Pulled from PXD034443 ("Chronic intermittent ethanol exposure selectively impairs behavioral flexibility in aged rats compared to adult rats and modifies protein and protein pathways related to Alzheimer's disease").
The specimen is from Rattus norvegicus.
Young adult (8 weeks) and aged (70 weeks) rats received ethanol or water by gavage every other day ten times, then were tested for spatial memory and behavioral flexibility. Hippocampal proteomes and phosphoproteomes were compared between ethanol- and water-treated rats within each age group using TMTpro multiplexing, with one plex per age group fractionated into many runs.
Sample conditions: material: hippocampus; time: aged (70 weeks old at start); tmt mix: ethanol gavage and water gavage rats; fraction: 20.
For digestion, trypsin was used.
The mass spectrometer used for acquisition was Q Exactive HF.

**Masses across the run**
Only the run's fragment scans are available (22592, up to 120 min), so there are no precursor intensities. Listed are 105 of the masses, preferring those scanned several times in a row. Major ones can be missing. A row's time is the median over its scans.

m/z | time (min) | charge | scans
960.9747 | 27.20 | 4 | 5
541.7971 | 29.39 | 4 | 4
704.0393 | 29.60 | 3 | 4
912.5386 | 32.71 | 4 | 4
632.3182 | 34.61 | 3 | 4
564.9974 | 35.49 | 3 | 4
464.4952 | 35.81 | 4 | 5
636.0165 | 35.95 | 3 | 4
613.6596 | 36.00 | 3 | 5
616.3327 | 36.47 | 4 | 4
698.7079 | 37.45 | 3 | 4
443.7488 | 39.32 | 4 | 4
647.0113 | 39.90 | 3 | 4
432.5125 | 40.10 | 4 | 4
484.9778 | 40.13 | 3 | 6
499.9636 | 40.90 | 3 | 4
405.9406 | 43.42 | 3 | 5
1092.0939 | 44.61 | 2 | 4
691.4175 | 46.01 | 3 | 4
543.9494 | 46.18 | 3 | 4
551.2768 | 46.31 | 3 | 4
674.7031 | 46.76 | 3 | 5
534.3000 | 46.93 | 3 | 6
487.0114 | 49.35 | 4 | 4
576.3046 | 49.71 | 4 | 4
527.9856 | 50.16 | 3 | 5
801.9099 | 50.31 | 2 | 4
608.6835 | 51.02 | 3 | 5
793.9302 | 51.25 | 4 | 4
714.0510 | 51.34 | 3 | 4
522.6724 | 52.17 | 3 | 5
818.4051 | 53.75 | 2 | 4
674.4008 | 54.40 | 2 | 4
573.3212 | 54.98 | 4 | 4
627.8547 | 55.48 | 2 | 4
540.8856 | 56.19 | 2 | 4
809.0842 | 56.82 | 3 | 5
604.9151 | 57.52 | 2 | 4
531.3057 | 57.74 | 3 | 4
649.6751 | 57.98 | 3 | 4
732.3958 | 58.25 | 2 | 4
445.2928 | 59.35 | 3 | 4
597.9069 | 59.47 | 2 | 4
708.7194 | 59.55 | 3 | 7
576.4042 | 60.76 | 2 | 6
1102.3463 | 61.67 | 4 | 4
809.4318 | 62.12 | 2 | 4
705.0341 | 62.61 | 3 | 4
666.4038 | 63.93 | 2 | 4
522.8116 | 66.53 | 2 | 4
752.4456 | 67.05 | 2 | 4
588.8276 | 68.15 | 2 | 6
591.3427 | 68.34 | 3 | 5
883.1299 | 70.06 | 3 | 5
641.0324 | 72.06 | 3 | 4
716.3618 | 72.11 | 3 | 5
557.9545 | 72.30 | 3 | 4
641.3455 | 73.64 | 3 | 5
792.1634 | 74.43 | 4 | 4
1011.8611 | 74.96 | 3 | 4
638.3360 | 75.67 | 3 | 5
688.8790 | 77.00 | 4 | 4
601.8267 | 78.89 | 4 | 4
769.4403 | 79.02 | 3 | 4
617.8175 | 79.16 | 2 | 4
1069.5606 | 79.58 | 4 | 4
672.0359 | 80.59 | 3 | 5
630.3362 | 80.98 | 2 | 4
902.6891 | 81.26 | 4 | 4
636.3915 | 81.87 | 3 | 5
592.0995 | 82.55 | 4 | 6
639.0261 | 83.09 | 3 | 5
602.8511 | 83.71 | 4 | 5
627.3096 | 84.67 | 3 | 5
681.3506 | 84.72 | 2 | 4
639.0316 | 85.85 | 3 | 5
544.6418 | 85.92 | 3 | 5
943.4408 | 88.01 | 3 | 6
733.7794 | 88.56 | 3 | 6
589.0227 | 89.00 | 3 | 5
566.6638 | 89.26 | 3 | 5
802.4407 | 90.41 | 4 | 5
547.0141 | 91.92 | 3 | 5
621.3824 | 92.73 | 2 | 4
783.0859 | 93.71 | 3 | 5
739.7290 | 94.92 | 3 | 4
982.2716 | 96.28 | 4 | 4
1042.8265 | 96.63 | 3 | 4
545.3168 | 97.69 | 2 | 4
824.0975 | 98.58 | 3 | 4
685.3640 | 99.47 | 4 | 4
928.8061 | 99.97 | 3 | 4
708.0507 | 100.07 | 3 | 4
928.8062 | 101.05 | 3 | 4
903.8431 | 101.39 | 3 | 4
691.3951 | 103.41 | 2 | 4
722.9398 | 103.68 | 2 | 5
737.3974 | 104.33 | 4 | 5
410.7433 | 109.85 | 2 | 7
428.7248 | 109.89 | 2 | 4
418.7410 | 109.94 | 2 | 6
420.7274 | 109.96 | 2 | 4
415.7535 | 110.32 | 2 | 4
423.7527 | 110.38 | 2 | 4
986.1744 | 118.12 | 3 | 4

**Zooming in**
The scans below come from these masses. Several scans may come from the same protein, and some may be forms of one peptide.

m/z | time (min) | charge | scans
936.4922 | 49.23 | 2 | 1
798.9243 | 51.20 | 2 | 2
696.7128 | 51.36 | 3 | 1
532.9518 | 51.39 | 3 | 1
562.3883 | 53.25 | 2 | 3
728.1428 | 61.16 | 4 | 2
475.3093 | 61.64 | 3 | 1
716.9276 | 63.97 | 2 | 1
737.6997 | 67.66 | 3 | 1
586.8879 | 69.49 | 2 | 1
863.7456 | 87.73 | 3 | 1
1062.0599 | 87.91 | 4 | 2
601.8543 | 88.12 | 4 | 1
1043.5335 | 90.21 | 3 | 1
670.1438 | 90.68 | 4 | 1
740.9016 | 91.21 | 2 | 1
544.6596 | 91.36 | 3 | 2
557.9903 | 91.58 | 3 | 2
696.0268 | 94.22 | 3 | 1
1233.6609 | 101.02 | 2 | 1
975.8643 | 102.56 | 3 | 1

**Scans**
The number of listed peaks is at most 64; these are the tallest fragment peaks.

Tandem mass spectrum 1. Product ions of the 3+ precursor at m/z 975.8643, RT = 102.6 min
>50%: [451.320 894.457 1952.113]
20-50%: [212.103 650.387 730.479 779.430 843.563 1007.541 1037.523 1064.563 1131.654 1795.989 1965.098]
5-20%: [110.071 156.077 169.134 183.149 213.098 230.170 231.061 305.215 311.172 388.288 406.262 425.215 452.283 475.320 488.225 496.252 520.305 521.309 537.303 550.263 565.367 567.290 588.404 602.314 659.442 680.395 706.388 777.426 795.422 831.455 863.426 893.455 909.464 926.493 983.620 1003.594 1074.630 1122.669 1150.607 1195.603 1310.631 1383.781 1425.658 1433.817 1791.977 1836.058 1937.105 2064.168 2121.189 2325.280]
Proposed peptides:
  (tmtpro)-GLIAAIC(cam)AGPTALLAHEVGFGC(triox)K(tmtpro), probability 90%
Interpreted peaks:
imm. H	110.07
whole tag	305.22
y1+	451.32
b2+	475.32
b3+	588.40
y2+	602.31
b4+	659.44
b5+	730.48
b6+	843.56
y5+	863.43
b7+	1003.59
b8+	1074.63
b9+	1131.65

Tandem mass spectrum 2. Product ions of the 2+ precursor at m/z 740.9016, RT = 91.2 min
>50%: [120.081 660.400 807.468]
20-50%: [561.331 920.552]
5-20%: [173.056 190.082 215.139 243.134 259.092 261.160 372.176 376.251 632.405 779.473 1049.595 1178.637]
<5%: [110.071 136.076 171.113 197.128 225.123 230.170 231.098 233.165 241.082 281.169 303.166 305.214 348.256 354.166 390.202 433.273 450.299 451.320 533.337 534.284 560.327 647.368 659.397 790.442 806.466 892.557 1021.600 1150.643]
Proposed peptides:
  (tmtpro)-AGQVFLEELGN, probability 99%
Interpreted peaks:
imm. F	120.08
int(LG)	171.11
y2-NH3+	173.06
y2+	190.08
int(LE-CO)	215.14
int(LE-H2O)	225.12
int(EE-CO)	231.10
int(FL-CO)	233.17
int(EE-H2O)	241.08
int(LE)	243.13
int(EE)	259.09
int(FL)	261.16
y3+	303.17
whole tag	305.21
a1+	348.26
int(LEE-H2O)	354.17
int(LEE)	372.18
b1+	376.25
int(FLE)	390.20
b2+	433.27
a3+	533.34
b3+	561.33
a4+	632.41
b4+	660.40
a5+	779.47
b5-NH3+	790.44
b5+	807.47
a6+	892.56
b6+	920.55
a7+	1021.60
b7+	1049.60
a8+	1150.64
b8+	1178.64

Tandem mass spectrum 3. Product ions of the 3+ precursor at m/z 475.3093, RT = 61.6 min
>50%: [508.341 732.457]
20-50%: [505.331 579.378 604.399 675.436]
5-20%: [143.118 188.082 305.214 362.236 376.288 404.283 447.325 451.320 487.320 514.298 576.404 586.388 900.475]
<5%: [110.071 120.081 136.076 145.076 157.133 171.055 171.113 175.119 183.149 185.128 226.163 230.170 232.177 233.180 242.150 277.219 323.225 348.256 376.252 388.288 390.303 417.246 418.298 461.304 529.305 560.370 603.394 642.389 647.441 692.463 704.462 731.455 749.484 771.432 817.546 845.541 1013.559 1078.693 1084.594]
Proposed peptides:
  (tmtpro)-VTVAGLAGK(tmtpro), probability 99%
Interpreted peaks:
int(VA-CO)	143.12
int(LA-CO)	157.13
int(VA)	171.11
int(LA)	185.13
y1++	226.16
int(AGL)	242.15
whole tag	305.21
a1+	376.29
b1+	404.28
y1+	451.32
b2-H2O+	487.32
b2+	505.33
y2+	508.34
a3+	576.40
y3+	579.38
b3-H2O+	586.39
b3+	604.40
a4+	647.44
b4+	675.44
y4+	692.46
a5+	704.46
b5+	732.46
y5+	749.48
a6+	817.55
b6+	845.54

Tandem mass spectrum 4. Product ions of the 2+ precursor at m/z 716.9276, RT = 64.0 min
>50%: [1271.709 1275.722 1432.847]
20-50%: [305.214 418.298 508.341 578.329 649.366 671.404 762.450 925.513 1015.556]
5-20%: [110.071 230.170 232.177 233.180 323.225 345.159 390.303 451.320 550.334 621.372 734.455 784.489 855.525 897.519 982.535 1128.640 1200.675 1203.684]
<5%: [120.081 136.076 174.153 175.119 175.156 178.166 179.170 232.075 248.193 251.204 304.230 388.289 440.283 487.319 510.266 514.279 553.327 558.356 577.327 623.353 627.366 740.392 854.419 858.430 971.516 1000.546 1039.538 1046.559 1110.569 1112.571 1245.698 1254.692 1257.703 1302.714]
Proposed peptides:
  (tmtpro)-LC(cam)ALYGK(tmtpro), probability 99%
Interpreted peaks:
imm. Y	136.08
int(C(cam)A)	232.08
whole tag	305.21
int(C(cam)AL)	345.16
a1+	390.30
b1+	418.30
y1+	451.32
y2+	508.34
a2+	550.33
b2+	578.33
a3+	621.37
b3+	649.37
y3+	671.40
a4+	734.46
b4+	762.45
y4+	784.49
y5+	855.53
a5+	897.52
b5+	925.51
b6+	982.54
y6+	1015.56
p+	1432.85

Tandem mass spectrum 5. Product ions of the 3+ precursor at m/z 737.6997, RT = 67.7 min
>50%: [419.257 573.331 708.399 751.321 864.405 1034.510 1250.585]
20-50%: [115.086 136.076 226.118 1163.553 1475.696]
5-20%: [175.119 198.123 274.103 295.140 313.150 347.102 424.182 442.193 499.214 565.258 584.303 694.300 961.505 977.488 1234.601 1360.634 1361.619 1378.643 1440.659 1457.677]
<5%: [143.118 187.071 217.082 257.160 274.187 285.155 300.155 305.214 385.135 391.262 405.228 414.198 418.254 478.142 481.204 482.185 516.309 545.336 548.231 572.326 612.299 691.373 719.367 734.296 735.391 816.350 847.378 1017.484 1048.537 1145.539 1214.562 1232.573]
Proposed peptides:
  (tmtpro)-NPGYPQSEGLLGEC(cam)MVR, probability 99%
Interpreted peaks:
imm. Y	136.08
y1+	175.12
int(EG)	187.07
int(PQ-CO)	198.12
int(SE)	217.08
int(PQ)	226.12
y2-NH3+	257.16
int(SEG)	274.10
y2+	274.19
int(PQS-H2O)	295.14
int(EGL)	300.16
whole tag	305.21
int(PQS)	313.15
int(GEC(cam))	347.10
a1+	391.26
y3+	405.23
b1+	419.26
int(PQSE)	442.19
int(GEC(cam)M)	478.14
int(PQSEG)	499.21
b2+	516.31
a3+	545.34
y4-NH3+	548.23
y4+	565.26
b3+	573.33
int(PQSEGL)	612.30
y5+	694.30
b4-NH3+	719.37
y6-NH3+	734.30
y6+	751.32
y7-NH3+	847.38
y7+	864.41
b6+	961.51
y8+	977.49
y9-NH3+	1017.48
y9+	1034.51
b7+	1048.54
y10-H2O+	1145.54
y10+	1163.55
y11-H2O+	1232.57
b9+	1234.60
y11+	1250.59
y12-H2O+	1360.63
y12-NH3+	1361.62
y12+	1378.64
y13-H2O+	1457.68
y13+	1475.70

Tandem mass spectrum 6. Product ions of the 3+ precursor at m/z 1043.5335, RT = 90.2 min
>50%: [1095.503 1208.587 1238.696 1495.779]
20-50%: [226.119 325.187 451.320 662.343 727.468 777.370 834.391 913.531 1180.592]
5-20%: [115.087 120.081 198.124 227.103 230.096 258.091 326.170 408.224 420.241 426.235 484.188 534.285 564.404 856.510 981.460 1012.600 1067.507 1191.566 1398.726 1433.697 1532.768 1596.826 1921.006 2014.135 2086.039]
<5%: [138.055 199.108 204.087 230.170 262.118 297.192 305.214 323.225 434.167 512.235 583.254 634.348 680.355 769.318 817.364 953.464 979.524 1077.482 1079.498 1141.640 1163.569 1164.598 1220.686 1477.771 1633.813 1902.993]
Proposed peptides:
  (tmtpro)-DGGQN(deam)GFNIPQVTPC(cam)PEVGEYLK(tmtpro), probability 99%
Interpreted peaks:
imm. F	120.08
int(PQ-CO)	198.12
int(TP)	199.11
int(PQ)	226.12
int(PE)	227.10
int(PC(cam)-CO)	230.10
int(PC(cam))	258.09
int(FN)	262.12
whole tag	305.21
int(NIP)	325.19
int(PEV)	326.17
b1+	420.24
int(PQVT)	426.24
int(N(deam)GFN)	434.17
y1+	451.32
int(PC(cam)PE)	484.19
int(PEVGE)	512.24
b3+	534.29
y2+	564.40
int(PC(cam)PEV)	583.25
a4+	634.35
b4+	662.34
y3+	727.47
b5+	777.37
b6-NH3+	817.36
b6+	834.39
y4+	856.51
y5+	913.53
a7+	953.46
b7+	981.46
y6+	1012.60
a8+	1067.51
b8-H2O+	1077.48
b8+	1095.50
y7+	1141.64
a9+	1180.59
b9-NH3+	1191.57
b9+	1208.59
y8-H2O+	1220.69
y8+	1238.70
y9+	1398.73
b11+	1433.70
y10-H2O+	1477.77
y10+	1495.78
b12+	1532.77
y11+	1596.83
b13+	1633.81
y14-H2O+	1902.99
y14+	1921.01

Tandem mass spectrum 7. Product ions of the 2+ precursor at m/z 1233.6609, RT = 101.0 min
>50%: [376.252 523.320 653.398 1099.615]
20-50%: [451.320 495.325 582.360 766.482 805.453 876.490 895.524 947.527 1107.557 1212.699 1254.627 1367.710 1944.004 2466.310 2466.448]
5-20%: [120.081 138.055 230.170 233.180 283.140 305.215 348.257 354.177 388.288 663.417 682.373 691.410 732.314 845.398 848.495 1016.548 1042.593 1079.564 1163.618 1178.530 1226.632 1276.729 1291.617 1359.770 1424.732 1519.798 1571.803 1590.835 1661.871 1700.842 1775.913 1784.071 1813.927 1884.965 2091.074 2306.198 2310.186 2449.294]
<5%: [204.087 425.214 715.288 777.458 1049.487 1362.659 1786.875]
Proposed peptides:
  (tmtpro)-AFPANAAC(cam)FLGFEIAMK(tmtpro), probability 99%
Interpreted peaks:
imm. F	120.08
int(PAN)	283.14
whole tag	305.22
a1+	348.26
int(PANA)	354.18
b1+	376.25
int(PANAA)	425.21
y1+	451.32
a2+	495.33
b2+	523.32
y2+	582.36
y3+	653.40
a4+	663.42
b4+	691.41
y4+	766.48
a5+	777.46
b5+	805.45
a6+	848.50
b6+	876.49
y5+	895.52
b7+	947.53
y6+	1042.59
a8+	1079.56
y7+	1099.62
b8+	1107.56
y8+	1212.70
a9+	1226.63
b9+	1254.63
y9+	1359.77
b10+	1367.71
b11+	1424.73
y10+	1519.80
b12+	1571.80
y11+	1590.84
y12+	1661.87
b13+	1700.84
y13+	1775.91
b14+	1813.93
b15+	1884.97
y15+	1944.00
y16+	2091.07
p+	2466.31

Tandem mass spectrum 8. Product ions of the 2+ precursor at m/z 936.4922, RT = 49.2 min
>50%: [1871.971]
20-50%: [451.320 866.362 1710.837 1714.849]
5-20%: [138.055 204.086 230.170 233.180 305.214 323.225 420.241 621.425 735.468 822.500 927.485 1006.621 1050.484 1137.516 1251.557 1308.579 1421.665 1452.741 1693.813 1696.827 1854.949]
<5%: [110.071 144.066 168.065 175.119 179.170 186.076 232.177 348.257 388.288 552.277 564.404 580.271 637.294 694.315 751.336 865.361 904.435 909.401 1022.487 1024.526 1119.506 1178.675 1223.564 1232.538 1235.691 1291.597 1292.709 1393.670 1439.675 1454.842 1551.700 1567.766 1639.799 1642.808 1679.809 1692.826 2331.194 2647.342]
Proposed peptides:
  (tmtpro)-DC(cam)GGGDALSNGIK(tmtpro), probability 99%
Interpreted peaks:
whole tag	305.21
b1+	420.24
y1+	451.32
a2+	552.28
y2+	564.40
b2+	580.27
y3+	621.43
b3+	637.29
b4+	694.32
y4+	735.47
b5+	751.34
y5+	822.50
b6+	866.36
p-H2O++	927.49
y7+	1006.62
a8+	1022.49
b8+	1050.48
b9-H2O+	1119.51
b9+	1137.52
y9+	1178.68
a10+	1223.56
y10+	1235.69
b10+	1251.56
y11+	1292.71
b11+	1308.58
a12+	1393.67
b12+	1421.67
y12+	1452.74
p+	1871.97

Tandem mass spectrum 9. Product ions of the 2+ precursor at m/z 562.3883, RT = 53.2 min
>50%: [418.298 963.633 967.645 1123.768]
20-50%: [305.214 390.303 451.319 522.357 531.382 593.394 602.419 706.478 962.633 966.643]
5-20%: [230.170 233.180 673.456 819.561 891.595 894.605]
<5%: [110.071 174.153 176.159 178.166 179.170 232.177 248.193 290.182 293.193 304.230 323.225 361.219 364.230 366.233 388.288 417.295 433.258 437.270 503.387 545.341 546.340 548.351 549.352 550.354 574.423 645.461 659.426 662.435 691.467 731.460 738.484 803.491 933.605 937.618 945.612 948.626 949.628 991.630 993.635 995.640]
Proposed peptides: no peptide assigned

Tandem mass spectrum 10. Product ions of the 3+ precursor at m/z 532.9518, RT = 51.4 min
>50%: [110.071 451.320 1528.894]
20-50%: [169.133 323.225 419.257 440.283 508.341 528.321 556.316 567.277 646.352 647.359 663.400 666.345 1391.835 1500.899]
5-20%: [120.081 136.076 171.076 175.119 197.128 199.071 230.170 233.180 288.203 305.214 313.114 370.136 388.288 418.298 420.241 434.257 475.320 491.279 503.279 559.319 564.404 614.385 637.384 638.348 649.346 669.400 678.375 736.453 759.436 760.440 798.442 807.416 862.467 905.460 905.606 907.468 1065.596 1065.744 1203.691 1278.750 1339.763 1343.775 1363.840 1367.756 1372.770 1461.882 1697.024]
Proposed peptides:
  (tmtpro)-ADFSEEYK(tmtpro), probability 90%
Interpreted peaks:
imm. F	120.08
imm. Y	136.08
whole tag	305.21
y1+	451.32
b2+	491.28
y2+	614.39
b3+	638.35

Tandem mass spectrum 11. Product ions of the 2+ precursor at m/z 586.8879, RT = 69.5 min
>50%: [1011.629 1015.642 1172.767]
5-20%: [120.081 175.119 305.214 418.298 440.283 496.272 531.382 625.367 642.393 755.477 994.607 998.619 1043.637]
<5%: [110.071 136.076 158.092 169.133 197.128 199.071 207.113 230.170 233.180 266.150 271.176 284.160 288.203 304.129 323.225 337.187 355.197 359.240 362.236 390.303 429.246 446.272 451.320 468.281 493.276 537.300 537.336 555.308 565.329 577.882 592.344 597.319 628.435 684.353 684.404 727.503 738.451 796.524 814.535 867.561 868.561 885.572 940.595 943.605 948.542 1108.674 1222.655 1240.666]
Proposed peptides:
  (tmtpro)-ILPVSAIR, probability 99%
Interpreted peaks:
y1-NH3+	158.09
y1+	175.12
int(PVS-H2O)	266.15
y2-NH3+	271.18
int(PVS)	284.16
y2+	288.20
whole tag	305.21
int(PVSA)	355.20
y3+	359.24
a1+	390.30
b1+	418.30
y4-NH3+	429.25
y4+	446.27
int(PVSAI)	468.28
b2+	531.38
p-H2O++	577.88
y6-NH3+	625.37
b3+	628.44
y6+	642.39
b4+	727.50
y7-NH3+	738.45
y7+	755.48
b5-H2O+	796.52
b5+	814.54
b6-H2O+	867.56
b6-H2O+ iso1	868.56
b6+	885.57
p+	1172.77

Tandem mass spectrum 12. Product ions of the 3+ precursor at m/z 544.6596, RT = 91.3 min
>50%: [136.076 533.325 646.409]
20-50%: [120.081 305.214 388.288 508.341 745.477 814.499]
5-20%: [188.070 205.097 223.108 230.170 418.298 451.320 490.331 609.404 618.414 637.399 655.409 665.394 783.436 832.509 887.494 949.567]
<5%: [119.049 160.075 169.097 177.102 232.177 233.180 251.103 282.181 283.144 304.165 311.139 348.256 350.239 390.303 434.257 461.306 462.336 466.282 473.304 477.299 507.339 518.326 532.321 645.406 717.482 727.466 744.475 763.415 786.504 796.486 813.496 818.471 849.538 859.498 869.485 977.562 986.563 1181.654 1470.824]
Proposed peptides:
  (tmtpro)-LDLVS(-h2o)YFGK(tmtpro), probability 90%
Interpreted peaks:
imm. F	120.08
imm. Y	136.08
int(VS(-h2o))	169.10
int(FG-CO)	177.10
int(FG)	205.10
int(LVS(-h2o))	282.18
int(YF-CO)	283.14
whole tag	305.21
int(YF)	311.14
a1+	390.30
b1+	418.30
y1+	451.32
y2-H2O+	490.33
y2+	508.34
b2+	533.33
a3+	618.41
y3-H2O+	637.40
b3+	646.41
y3+	655.41
a4+	717.48
b4-H2O+	727.47
b4+	745.48
a5+	786.50
b5-H2O+	796.49
b5+	814.50
y4+	818.47
y5-H2O+	869.49
y5+	887.49
a6+	949.57
b6+	977.56
y6+	986.56
b8+	1181.65

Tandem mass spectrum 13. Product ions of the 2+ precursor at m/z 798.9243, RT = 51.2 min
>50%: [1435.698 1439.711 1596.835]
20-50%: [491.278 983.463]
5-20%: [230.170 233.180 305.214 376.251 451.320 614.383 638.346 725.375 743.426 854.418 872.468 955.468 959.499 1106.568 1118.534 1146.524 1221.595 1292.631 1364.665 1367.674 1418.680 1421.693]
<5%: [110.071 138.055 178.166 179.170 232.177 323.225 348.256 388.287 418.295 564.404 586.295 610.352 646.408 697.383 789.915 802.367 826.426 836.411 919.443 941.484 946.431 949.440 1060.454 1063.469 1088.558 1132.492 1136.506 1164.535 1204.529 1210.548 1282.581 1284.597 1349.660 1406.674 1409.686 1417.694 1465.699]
Same neutral mass as scan 10, at another charge and at about the same time. Recurring here: that scan's b2+, b3+, y1+ and y2+.
Proposed peptides:
  (tmtpro)-ADFSEEYK(tmtpro), probability 99%
Interpreted peaks:
whole tag	305.21
a1+	348.26
b1+	376.25
y1+	451.32
b2+	491.28
a3+	610.35
y2+	614.38
b3+	638.35
a4+	697.38
b4+	725.38
y3+	743.43
p-H2O++	789.92
a5+	826.43
b5-H2O+	836.41
b5+	854.42
y4+	872.47
y5-H2O+	941.48
a6+	955.47
y5+	959.50
b6+	983.46
y6-H2O+	1088.56
y6+	1106.57
a7+	1118.53
b7+	1146.52
y7+	1221.60
p+	1596.84

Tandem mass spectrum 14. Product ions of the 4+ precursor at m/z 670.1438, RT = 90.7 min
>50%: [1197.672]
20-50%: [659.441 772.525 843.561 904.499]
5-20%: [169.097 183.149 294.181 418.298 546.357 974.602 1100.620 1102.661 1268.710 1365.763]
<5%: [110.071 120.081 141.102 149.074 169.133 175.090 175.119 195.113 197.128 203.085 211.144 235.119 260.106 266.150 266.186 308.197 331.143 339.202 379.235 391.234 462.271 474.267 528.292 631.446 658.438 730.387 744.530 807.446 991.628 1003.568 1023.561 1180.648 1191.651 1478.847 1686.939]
Proposed peptides:
  (tmtpro)-IQLIAMQPIPAPPVPHPVLADR, probability 99%
Interpreted peaks:
imm. H	110.07
int(PA-CO)	141.10
int(PA)	169.10
int(PV-CO)	169.13
int(AM-CO)	175.09
y1+	175.12
int(PI-CO)	183.15
int(PP)	195.11
int(PV)	197.13
int(AM)	203.09
int(PI)	211.14
int(PH)	235.12
int(MQ)	260.11
int(PAP)	266.15
int(PPV)	294.18
int(PIP)	308.20
int(AMQ)	331.14
int(QPI)	339.20
int(PIPA)	379.24
int(PPVP)	391.23
b1+	418.30
int(PAPPV)	462.27
y4+	474.27
int(PPVPH)	528.29
b2+	546.36
a3+	631.45
b3+	659.44
a4+	744.53
b4+	772.53
y7+	807.45
b5+	843.56
y8+	904.50
b6+	974.60
y9+	1003.57
y10+	1100.62
b7+	1102.66
y11-NH3+	1180.65
y11+	1197.67
y12+	1268.71
y13+	1365.76
y14+	1478.85
y16-NH3+	1686.94

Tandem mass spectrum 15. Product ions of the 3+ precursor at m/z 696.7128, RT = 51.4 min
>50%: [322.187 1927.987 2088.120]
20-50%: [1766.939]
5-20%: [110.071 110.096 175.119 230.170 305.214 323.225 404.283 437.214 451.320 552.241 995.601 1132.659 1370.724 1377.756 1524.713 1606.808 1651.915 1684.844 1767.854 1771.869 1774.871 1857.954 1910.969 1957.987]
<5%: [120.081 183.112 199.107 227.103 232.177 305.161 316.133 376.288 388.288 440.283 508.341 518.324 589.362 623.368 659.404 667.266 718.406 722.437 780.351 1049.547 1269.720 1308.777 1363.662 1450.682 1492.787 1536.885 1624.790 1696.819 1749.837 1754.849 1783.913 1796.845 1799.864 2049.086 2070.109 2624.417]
Proposed peptides:
  (tmtpro)-VGGAEGTK(tmtpro)LDDDFR, probability 99%
Interpreted peaks:
imm. F	120.08
y1+	175.12
y2-NH3+	305.16
whole tag	305.21
y2+	322.19
a1+	376.29
b1+	404.28
y3+	437.21
b3+	518.32
y4+	552.24
b4+	589.36
y5+	667.27
b5+	718.41
y6+	780.35
b8+	1308.78
y9+	1370.72
b10+	1536.89
b11+	1651.92
y13+	1684.84
b12+	1766.94
p+	2088.12

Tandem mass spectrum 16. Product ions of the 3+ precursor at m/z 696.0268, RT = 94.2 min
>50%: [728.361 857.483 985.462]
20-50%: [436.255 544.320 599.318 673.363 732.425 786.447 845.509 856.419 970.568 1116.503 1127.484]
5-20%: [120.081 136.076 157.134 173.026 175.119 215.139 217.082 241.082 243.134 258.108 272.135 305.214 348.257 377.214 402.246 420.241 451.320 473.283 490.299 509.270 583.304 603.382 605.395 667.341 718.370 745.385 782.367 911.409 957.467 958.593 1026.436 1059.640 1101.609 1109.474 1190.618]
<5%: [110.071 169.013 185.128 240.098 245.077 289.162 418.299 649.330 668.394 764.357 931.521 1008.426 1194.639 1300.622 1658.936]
Proposed peptides:
  (tmtpro)-MYEQEMIAIEAAINR, probability 99%
Interpreted peaks:
imm. Y	136.08
int(IA-CO)	157.13
y1+	175.12
int(IA)	185.13
int(IE-CO)	215.14
int(EQ-H2O)	240.10
int(IE)	243.13
int(EQ)	258.11
y2-NH3+	272.14
y2+	289.16
whole tag	305.21
y3+	402.25
y8-H2O++	420.24
b1+	436.26
y4+	473.28
y5+	544.32
b2+	599.32
y6+	673.36
b3+	728.36
y7+	786.45
b4+	856.42
y8+	857.48
a5+	957.47
y9+	970.57
b5+	985.46
y10+	1101.61
b6+	1116.50
b8+	1300.62

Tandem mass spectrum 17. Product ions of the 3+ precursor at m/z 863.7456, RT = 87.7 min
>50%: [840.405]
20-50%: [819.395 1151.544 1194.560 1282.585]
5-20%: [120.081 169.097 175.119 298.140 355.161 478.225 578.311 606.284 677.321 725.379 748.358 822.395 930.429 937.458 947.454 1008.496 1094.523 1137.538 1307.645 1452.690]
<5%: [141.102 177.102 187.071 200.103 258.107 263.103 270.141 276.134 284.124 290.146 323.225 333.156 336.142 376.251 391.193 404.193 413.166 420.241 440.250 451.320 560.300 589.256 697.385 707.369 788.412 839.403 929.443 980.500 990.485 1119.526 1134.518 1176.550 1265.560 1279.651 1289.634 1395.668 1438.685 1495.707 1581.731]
Proposed peptides:
  (tmtpro)-DGTFDPAEGLMGFQAAAQSTDR, probability 99%
Interpreted peaks:
imm. F	120.08
int(PA-CO)	141.10
int(PA)	169.10
y1+	175.12
int(EG)	187.07
int(QA)	200.10
int(AEG)	258.11
int(FD)	263.10
int(FQ)	276.13
int(DPA)	284.12
y2+	290.15
int(PAE)	298.14
int(GFQ)	333.16
int(PAEG)	355.16
y3+	391.19
int(GFQA)	404.19
int(DPAE)	413.17
b1+	420.24
y4+	478.23
b3-H2O+	560.30
b3+	578.31
y5-NH3+	589.26
y5+	606.28
y6+	677.32
a4+	697.39
b4-H2O+	707.37
b4+	725.38
y7+	748.36
y8+	819.40
b5-H2O+	822.40
b5+	840.41
y9-H2O+	929.44
y9-NH3+	930.43
b6+	937.46
y9+	947.45
a7+	980.50
b7-H2O+	990.49
b7+	1008.50
y10+	1094.52
b8-H2O+	1119.53
y11-NH3+	1134.52
b8+	1137.54
y11+	1151.54
b9-H2O+	1176.55
b9+	1194.56
y12-NH3+	1265.56
a10+	1279.65
y12+	1282.59
b10-H2O+	1289.63
b10+	1307.65
y13+	1395.67
b11+	1438.69
y14+	1452.69
b12+	1495.71
y15+	1581.73

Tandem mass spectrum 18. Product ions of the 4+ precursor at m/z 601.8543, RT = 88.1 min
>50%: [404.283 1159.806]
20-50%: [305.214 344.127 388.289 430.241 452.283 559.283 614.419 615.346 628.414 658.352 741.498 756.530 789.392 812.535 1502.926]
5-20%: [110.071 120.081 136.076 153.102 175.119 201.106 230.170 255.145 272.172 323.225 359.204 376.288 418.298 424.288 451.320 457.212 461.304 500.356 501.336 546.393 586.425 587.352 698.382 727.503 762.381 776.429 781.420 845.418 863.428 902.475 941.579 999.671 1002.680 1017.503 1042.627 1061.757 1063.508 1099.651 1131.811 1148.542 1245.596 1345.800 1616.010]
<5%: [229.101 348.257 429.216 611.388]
Proposed peptides:
  (tmtpro)-VPILK(tmtpro)PMDLMVEASPR, probability 99%
Interpreted peaks:
y1+	175.12
int(PM-CO)	201.11
int(PM)	229.10
y2-NH3+	255.15
y2+	272.17
whole tag	305.21
int(PMD)	344.13
y3+	359.20
a1+	376.29
b1+	404.28
y4+	430.24
int(PMDL)	457.21
b2+	501.34
int(LK(tmtpro))	546.39
y5+	559.28
a3+	586.43
b3+	614.42
y6+	658.35
b4+	727.50
int(PILK(tmtpro))	756.53
int(K(tmtpro)PMD)	776.43
y7+	789.39
y8+	902.48
y9+	1017.50
a5+	1131.81
y10+	1148.54
b5+	1159.81
y11+	1245.60
b8+	1502.93
b9+	1616.01

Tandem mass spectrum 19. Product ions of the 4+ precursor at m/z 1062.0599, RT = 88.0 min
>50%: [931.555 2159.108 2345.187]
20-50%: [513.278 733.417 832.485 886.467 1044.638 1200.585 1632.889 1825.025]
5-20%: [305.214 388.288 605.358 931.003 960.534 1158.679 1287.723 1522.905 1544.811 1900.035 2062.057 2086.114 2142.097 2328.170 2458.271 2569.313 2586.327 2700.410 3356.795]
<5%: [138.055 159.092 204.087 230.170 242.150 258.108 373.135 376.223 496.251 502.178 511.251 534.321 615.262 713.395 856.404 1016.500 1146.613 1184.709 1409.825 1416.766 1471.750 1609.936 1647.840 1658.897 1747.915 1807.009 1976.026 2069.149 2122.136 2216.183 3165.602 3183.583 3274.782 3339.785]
Proposed peptides:
  (tmtpro)-TAGAQVVLNEQ(deam)ELQLWPSDLDK(tmtpro)PSSSESLPPGSR, probability 95%
Interpreted peaks:
imm. W	159.09
int(LQ)	242.15
whole tag	305.21
int(NEQ(deam))	373.14
y5-NH3+	496.25
int(NEQ(deam)E)	502.18
y5+	513.28
b3+	534.32
b4+	605.36
y7+	713.40
b5+	733.42
b6+	832.49
y15++	931.00
b7+	931.56
int(PSDLDK(tmtpro))	960.53
y10+	1016.50
b8+	1044.64
b9+	1158.68
y12+	1200.59
b10+	1287.72
b11+	1416.77
y13+	1632.89
b13+	1658.90
y14+	1747.92
b15+	1900.04
y16+	1976.03
b16+	2086.11
y18-H2O+	2142.10
y19-H2O+	2328.17
y21-H2O+	2569.31
y22+	2700.41
y26-H2O+	3183.58

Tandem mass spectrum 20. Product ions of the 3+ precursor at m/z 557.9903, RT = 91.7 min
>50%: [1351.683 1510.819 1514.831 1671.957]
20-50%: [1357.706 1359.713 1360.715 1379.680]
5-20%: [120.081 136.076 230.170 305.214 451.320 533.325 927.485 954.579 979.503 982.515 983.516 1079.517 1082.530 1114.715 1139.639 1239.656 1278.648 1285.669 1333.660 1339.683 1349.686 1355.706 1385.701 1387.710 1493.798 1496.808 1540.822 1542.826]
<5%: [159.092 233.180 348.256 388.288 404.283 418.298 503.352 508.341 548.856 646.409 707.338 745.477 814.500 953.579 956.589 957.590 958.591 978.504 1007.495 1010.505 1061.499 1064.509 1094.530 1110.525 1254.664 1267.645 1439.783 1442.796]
Proposed peptides: not identified

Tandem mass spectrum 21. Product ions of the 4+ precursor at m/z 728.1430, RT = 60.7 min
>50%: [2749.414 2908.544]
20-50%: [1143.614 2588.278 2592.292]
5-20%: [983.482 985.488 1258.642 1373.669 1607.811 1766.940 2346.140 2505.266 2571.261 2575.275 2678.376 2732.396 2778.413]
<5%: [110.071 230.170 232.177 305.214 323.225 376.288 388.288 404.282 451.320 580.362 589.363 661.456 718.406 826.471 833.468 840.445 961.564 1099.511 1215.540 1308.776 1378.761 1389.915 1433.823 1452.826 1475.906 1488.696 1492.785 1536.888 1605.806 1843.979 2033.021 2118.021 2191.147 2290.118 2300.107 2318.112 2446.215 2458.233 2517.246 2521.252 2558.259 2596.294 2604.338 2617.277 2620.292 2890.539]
Relative to scan 15, this peptide measures about 821.43 Da heavier. The peaks in common include that scan's b1+, b4+, b5+, b8+, b10+ and b12+. Moved by the same mass: scan 15's y2+ to 1143.61 (y6+ here), y3+ to 1258.64 (y7+ here), y4+ to 1373.67 (y8+ here), y5+ to 1488.70 (y9+ here).
Proposed peptides:
  (tmtpro)-VGGAEGTK(tmtpro)LDDDFREMEK(tmtpro), probability 99%
Interpreted peaks:
whole tag	305.21
a1+	376.29
b1+	404.28
y1+	451.32
y2+	580.36
b4+	589.36
b5+	718.41
y4+	840.45
y6+	1143.61
y7+	1258.64
b8+	1308.78
y8+	1373.67
y9+	1488.70
b10+	1536.89
b12+	1766.94

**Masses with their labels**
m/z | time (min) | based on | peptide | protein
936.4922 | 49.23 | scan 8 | (tmtpro)-DC(cam)GGGDALSNGIK(tmtpro) | Osbpl1a
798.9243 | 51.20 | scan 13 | (tmtpro)-ADFSEEYK(tmtpro) | Cnp
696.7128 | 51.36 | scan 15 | (tmtpro)-VGGAEGTK(tmtpro)LDDDFR | Sh3gl1
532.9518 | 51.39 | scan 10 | (tmtpro)-ADFSEEYK(tmtpro) | Cnp
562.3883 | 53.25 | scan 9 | no label | -
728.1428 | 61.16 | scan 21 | (tmtpro)-VGGAEGTK(tmtpro)LDDDFREMEK(tmtpro) | Sh3gl1
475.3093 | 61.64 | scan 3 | (tmtpro)-VTVAGLAGK(tmtpro) | Park7
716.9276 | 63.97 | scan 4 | (tmtpro)-LC(cam)ALYGK(tmtpro) | Osbpl1a
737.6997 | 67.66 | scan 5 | (tmtpro)-NPGYPQSEGLLGEC(cam)MVR | Sh3gl1
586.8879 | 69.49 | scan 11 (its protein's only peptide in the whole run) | (tmtpro)-ILPVSAIR | Plcb3 (rests on one peptide)
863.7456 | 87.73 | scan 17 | (tmtpro)-DGTFDPAEGLMGFQAAAQSTDR | Kank4
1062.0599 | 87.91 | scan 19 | (tmtpro)-TAGAQVVLNEQ(deam)ELQLWPSDLDK(tmtpro)PSSSESLPPGSR | Cnp
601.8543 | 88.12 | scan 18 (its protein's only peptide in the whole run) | (tmtpro)-VPILK(tmtpro)PMDLMVEASPR | Ppp2r2d (rests on one peptide)
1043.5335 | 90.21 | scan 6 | (tmtpro)-DGGQN(deam)GFNIPQVTPC(cam)PEVGEYLK(tmtpro) | Cyld
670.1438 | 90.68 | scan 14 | (tmtpro)-IQLIAMQPIPAPPVPHPVLADR | KIAA1549 homolog (D3Z9D0)
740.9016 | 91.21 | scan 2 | (tmtpro)-AGQVFLEELGN | Cnp
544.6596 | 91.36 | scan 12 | (tmtpro)-LDLVS(-h2o)YFGK(tmtpro) | Cnp
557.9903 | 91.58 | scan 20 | no label | -
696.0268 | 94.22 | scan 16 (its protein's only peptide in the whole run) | (tmtpro)-MYEQEMIAIEAAINR | Pik3cb (rests on one peptide)
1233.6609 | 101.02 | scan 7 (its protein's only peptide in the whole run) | (tmtpro)-AFPANAAC(cam)FLGFEIAMK(tmtpro) | Slc25a20 (rests on one peptide)
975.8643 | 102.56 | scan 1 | (tmtpro)-GLIAAIC(cam)AGPTALLAHEVGFGC(triox)K(tmtpro) | Park7

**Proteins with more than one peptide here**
- Scans 1 and 3: 2 peptides of Parkinson disease protein 7 homolog (Park7, O88767). These scans cover residues 33-41 and 100-122 of its 189 residues.
- Scans 2, 10, 12, 13 and 19: 4 peptides of 2',3'-cyclic-nucleotide 3'-phosphodiesterase (Cnp, P13233). These scans cover residues 94-101, 204-214, 235-243 and 294-327 of its 420 residues.
- Scans 4 and 8: 2 peptides of Oxysterol-binding protein-related protein 1 (Osbpl1a, Q8K4M9). These scans cover residues 519-531 and 768-774 of its 950 residues.
- Scans 5, 15 and 21: 3 peptides of Endophilin-A2 (Sh3gl1, O35964). These scans cover residues 21-38 and 83-99 of its 368 residues.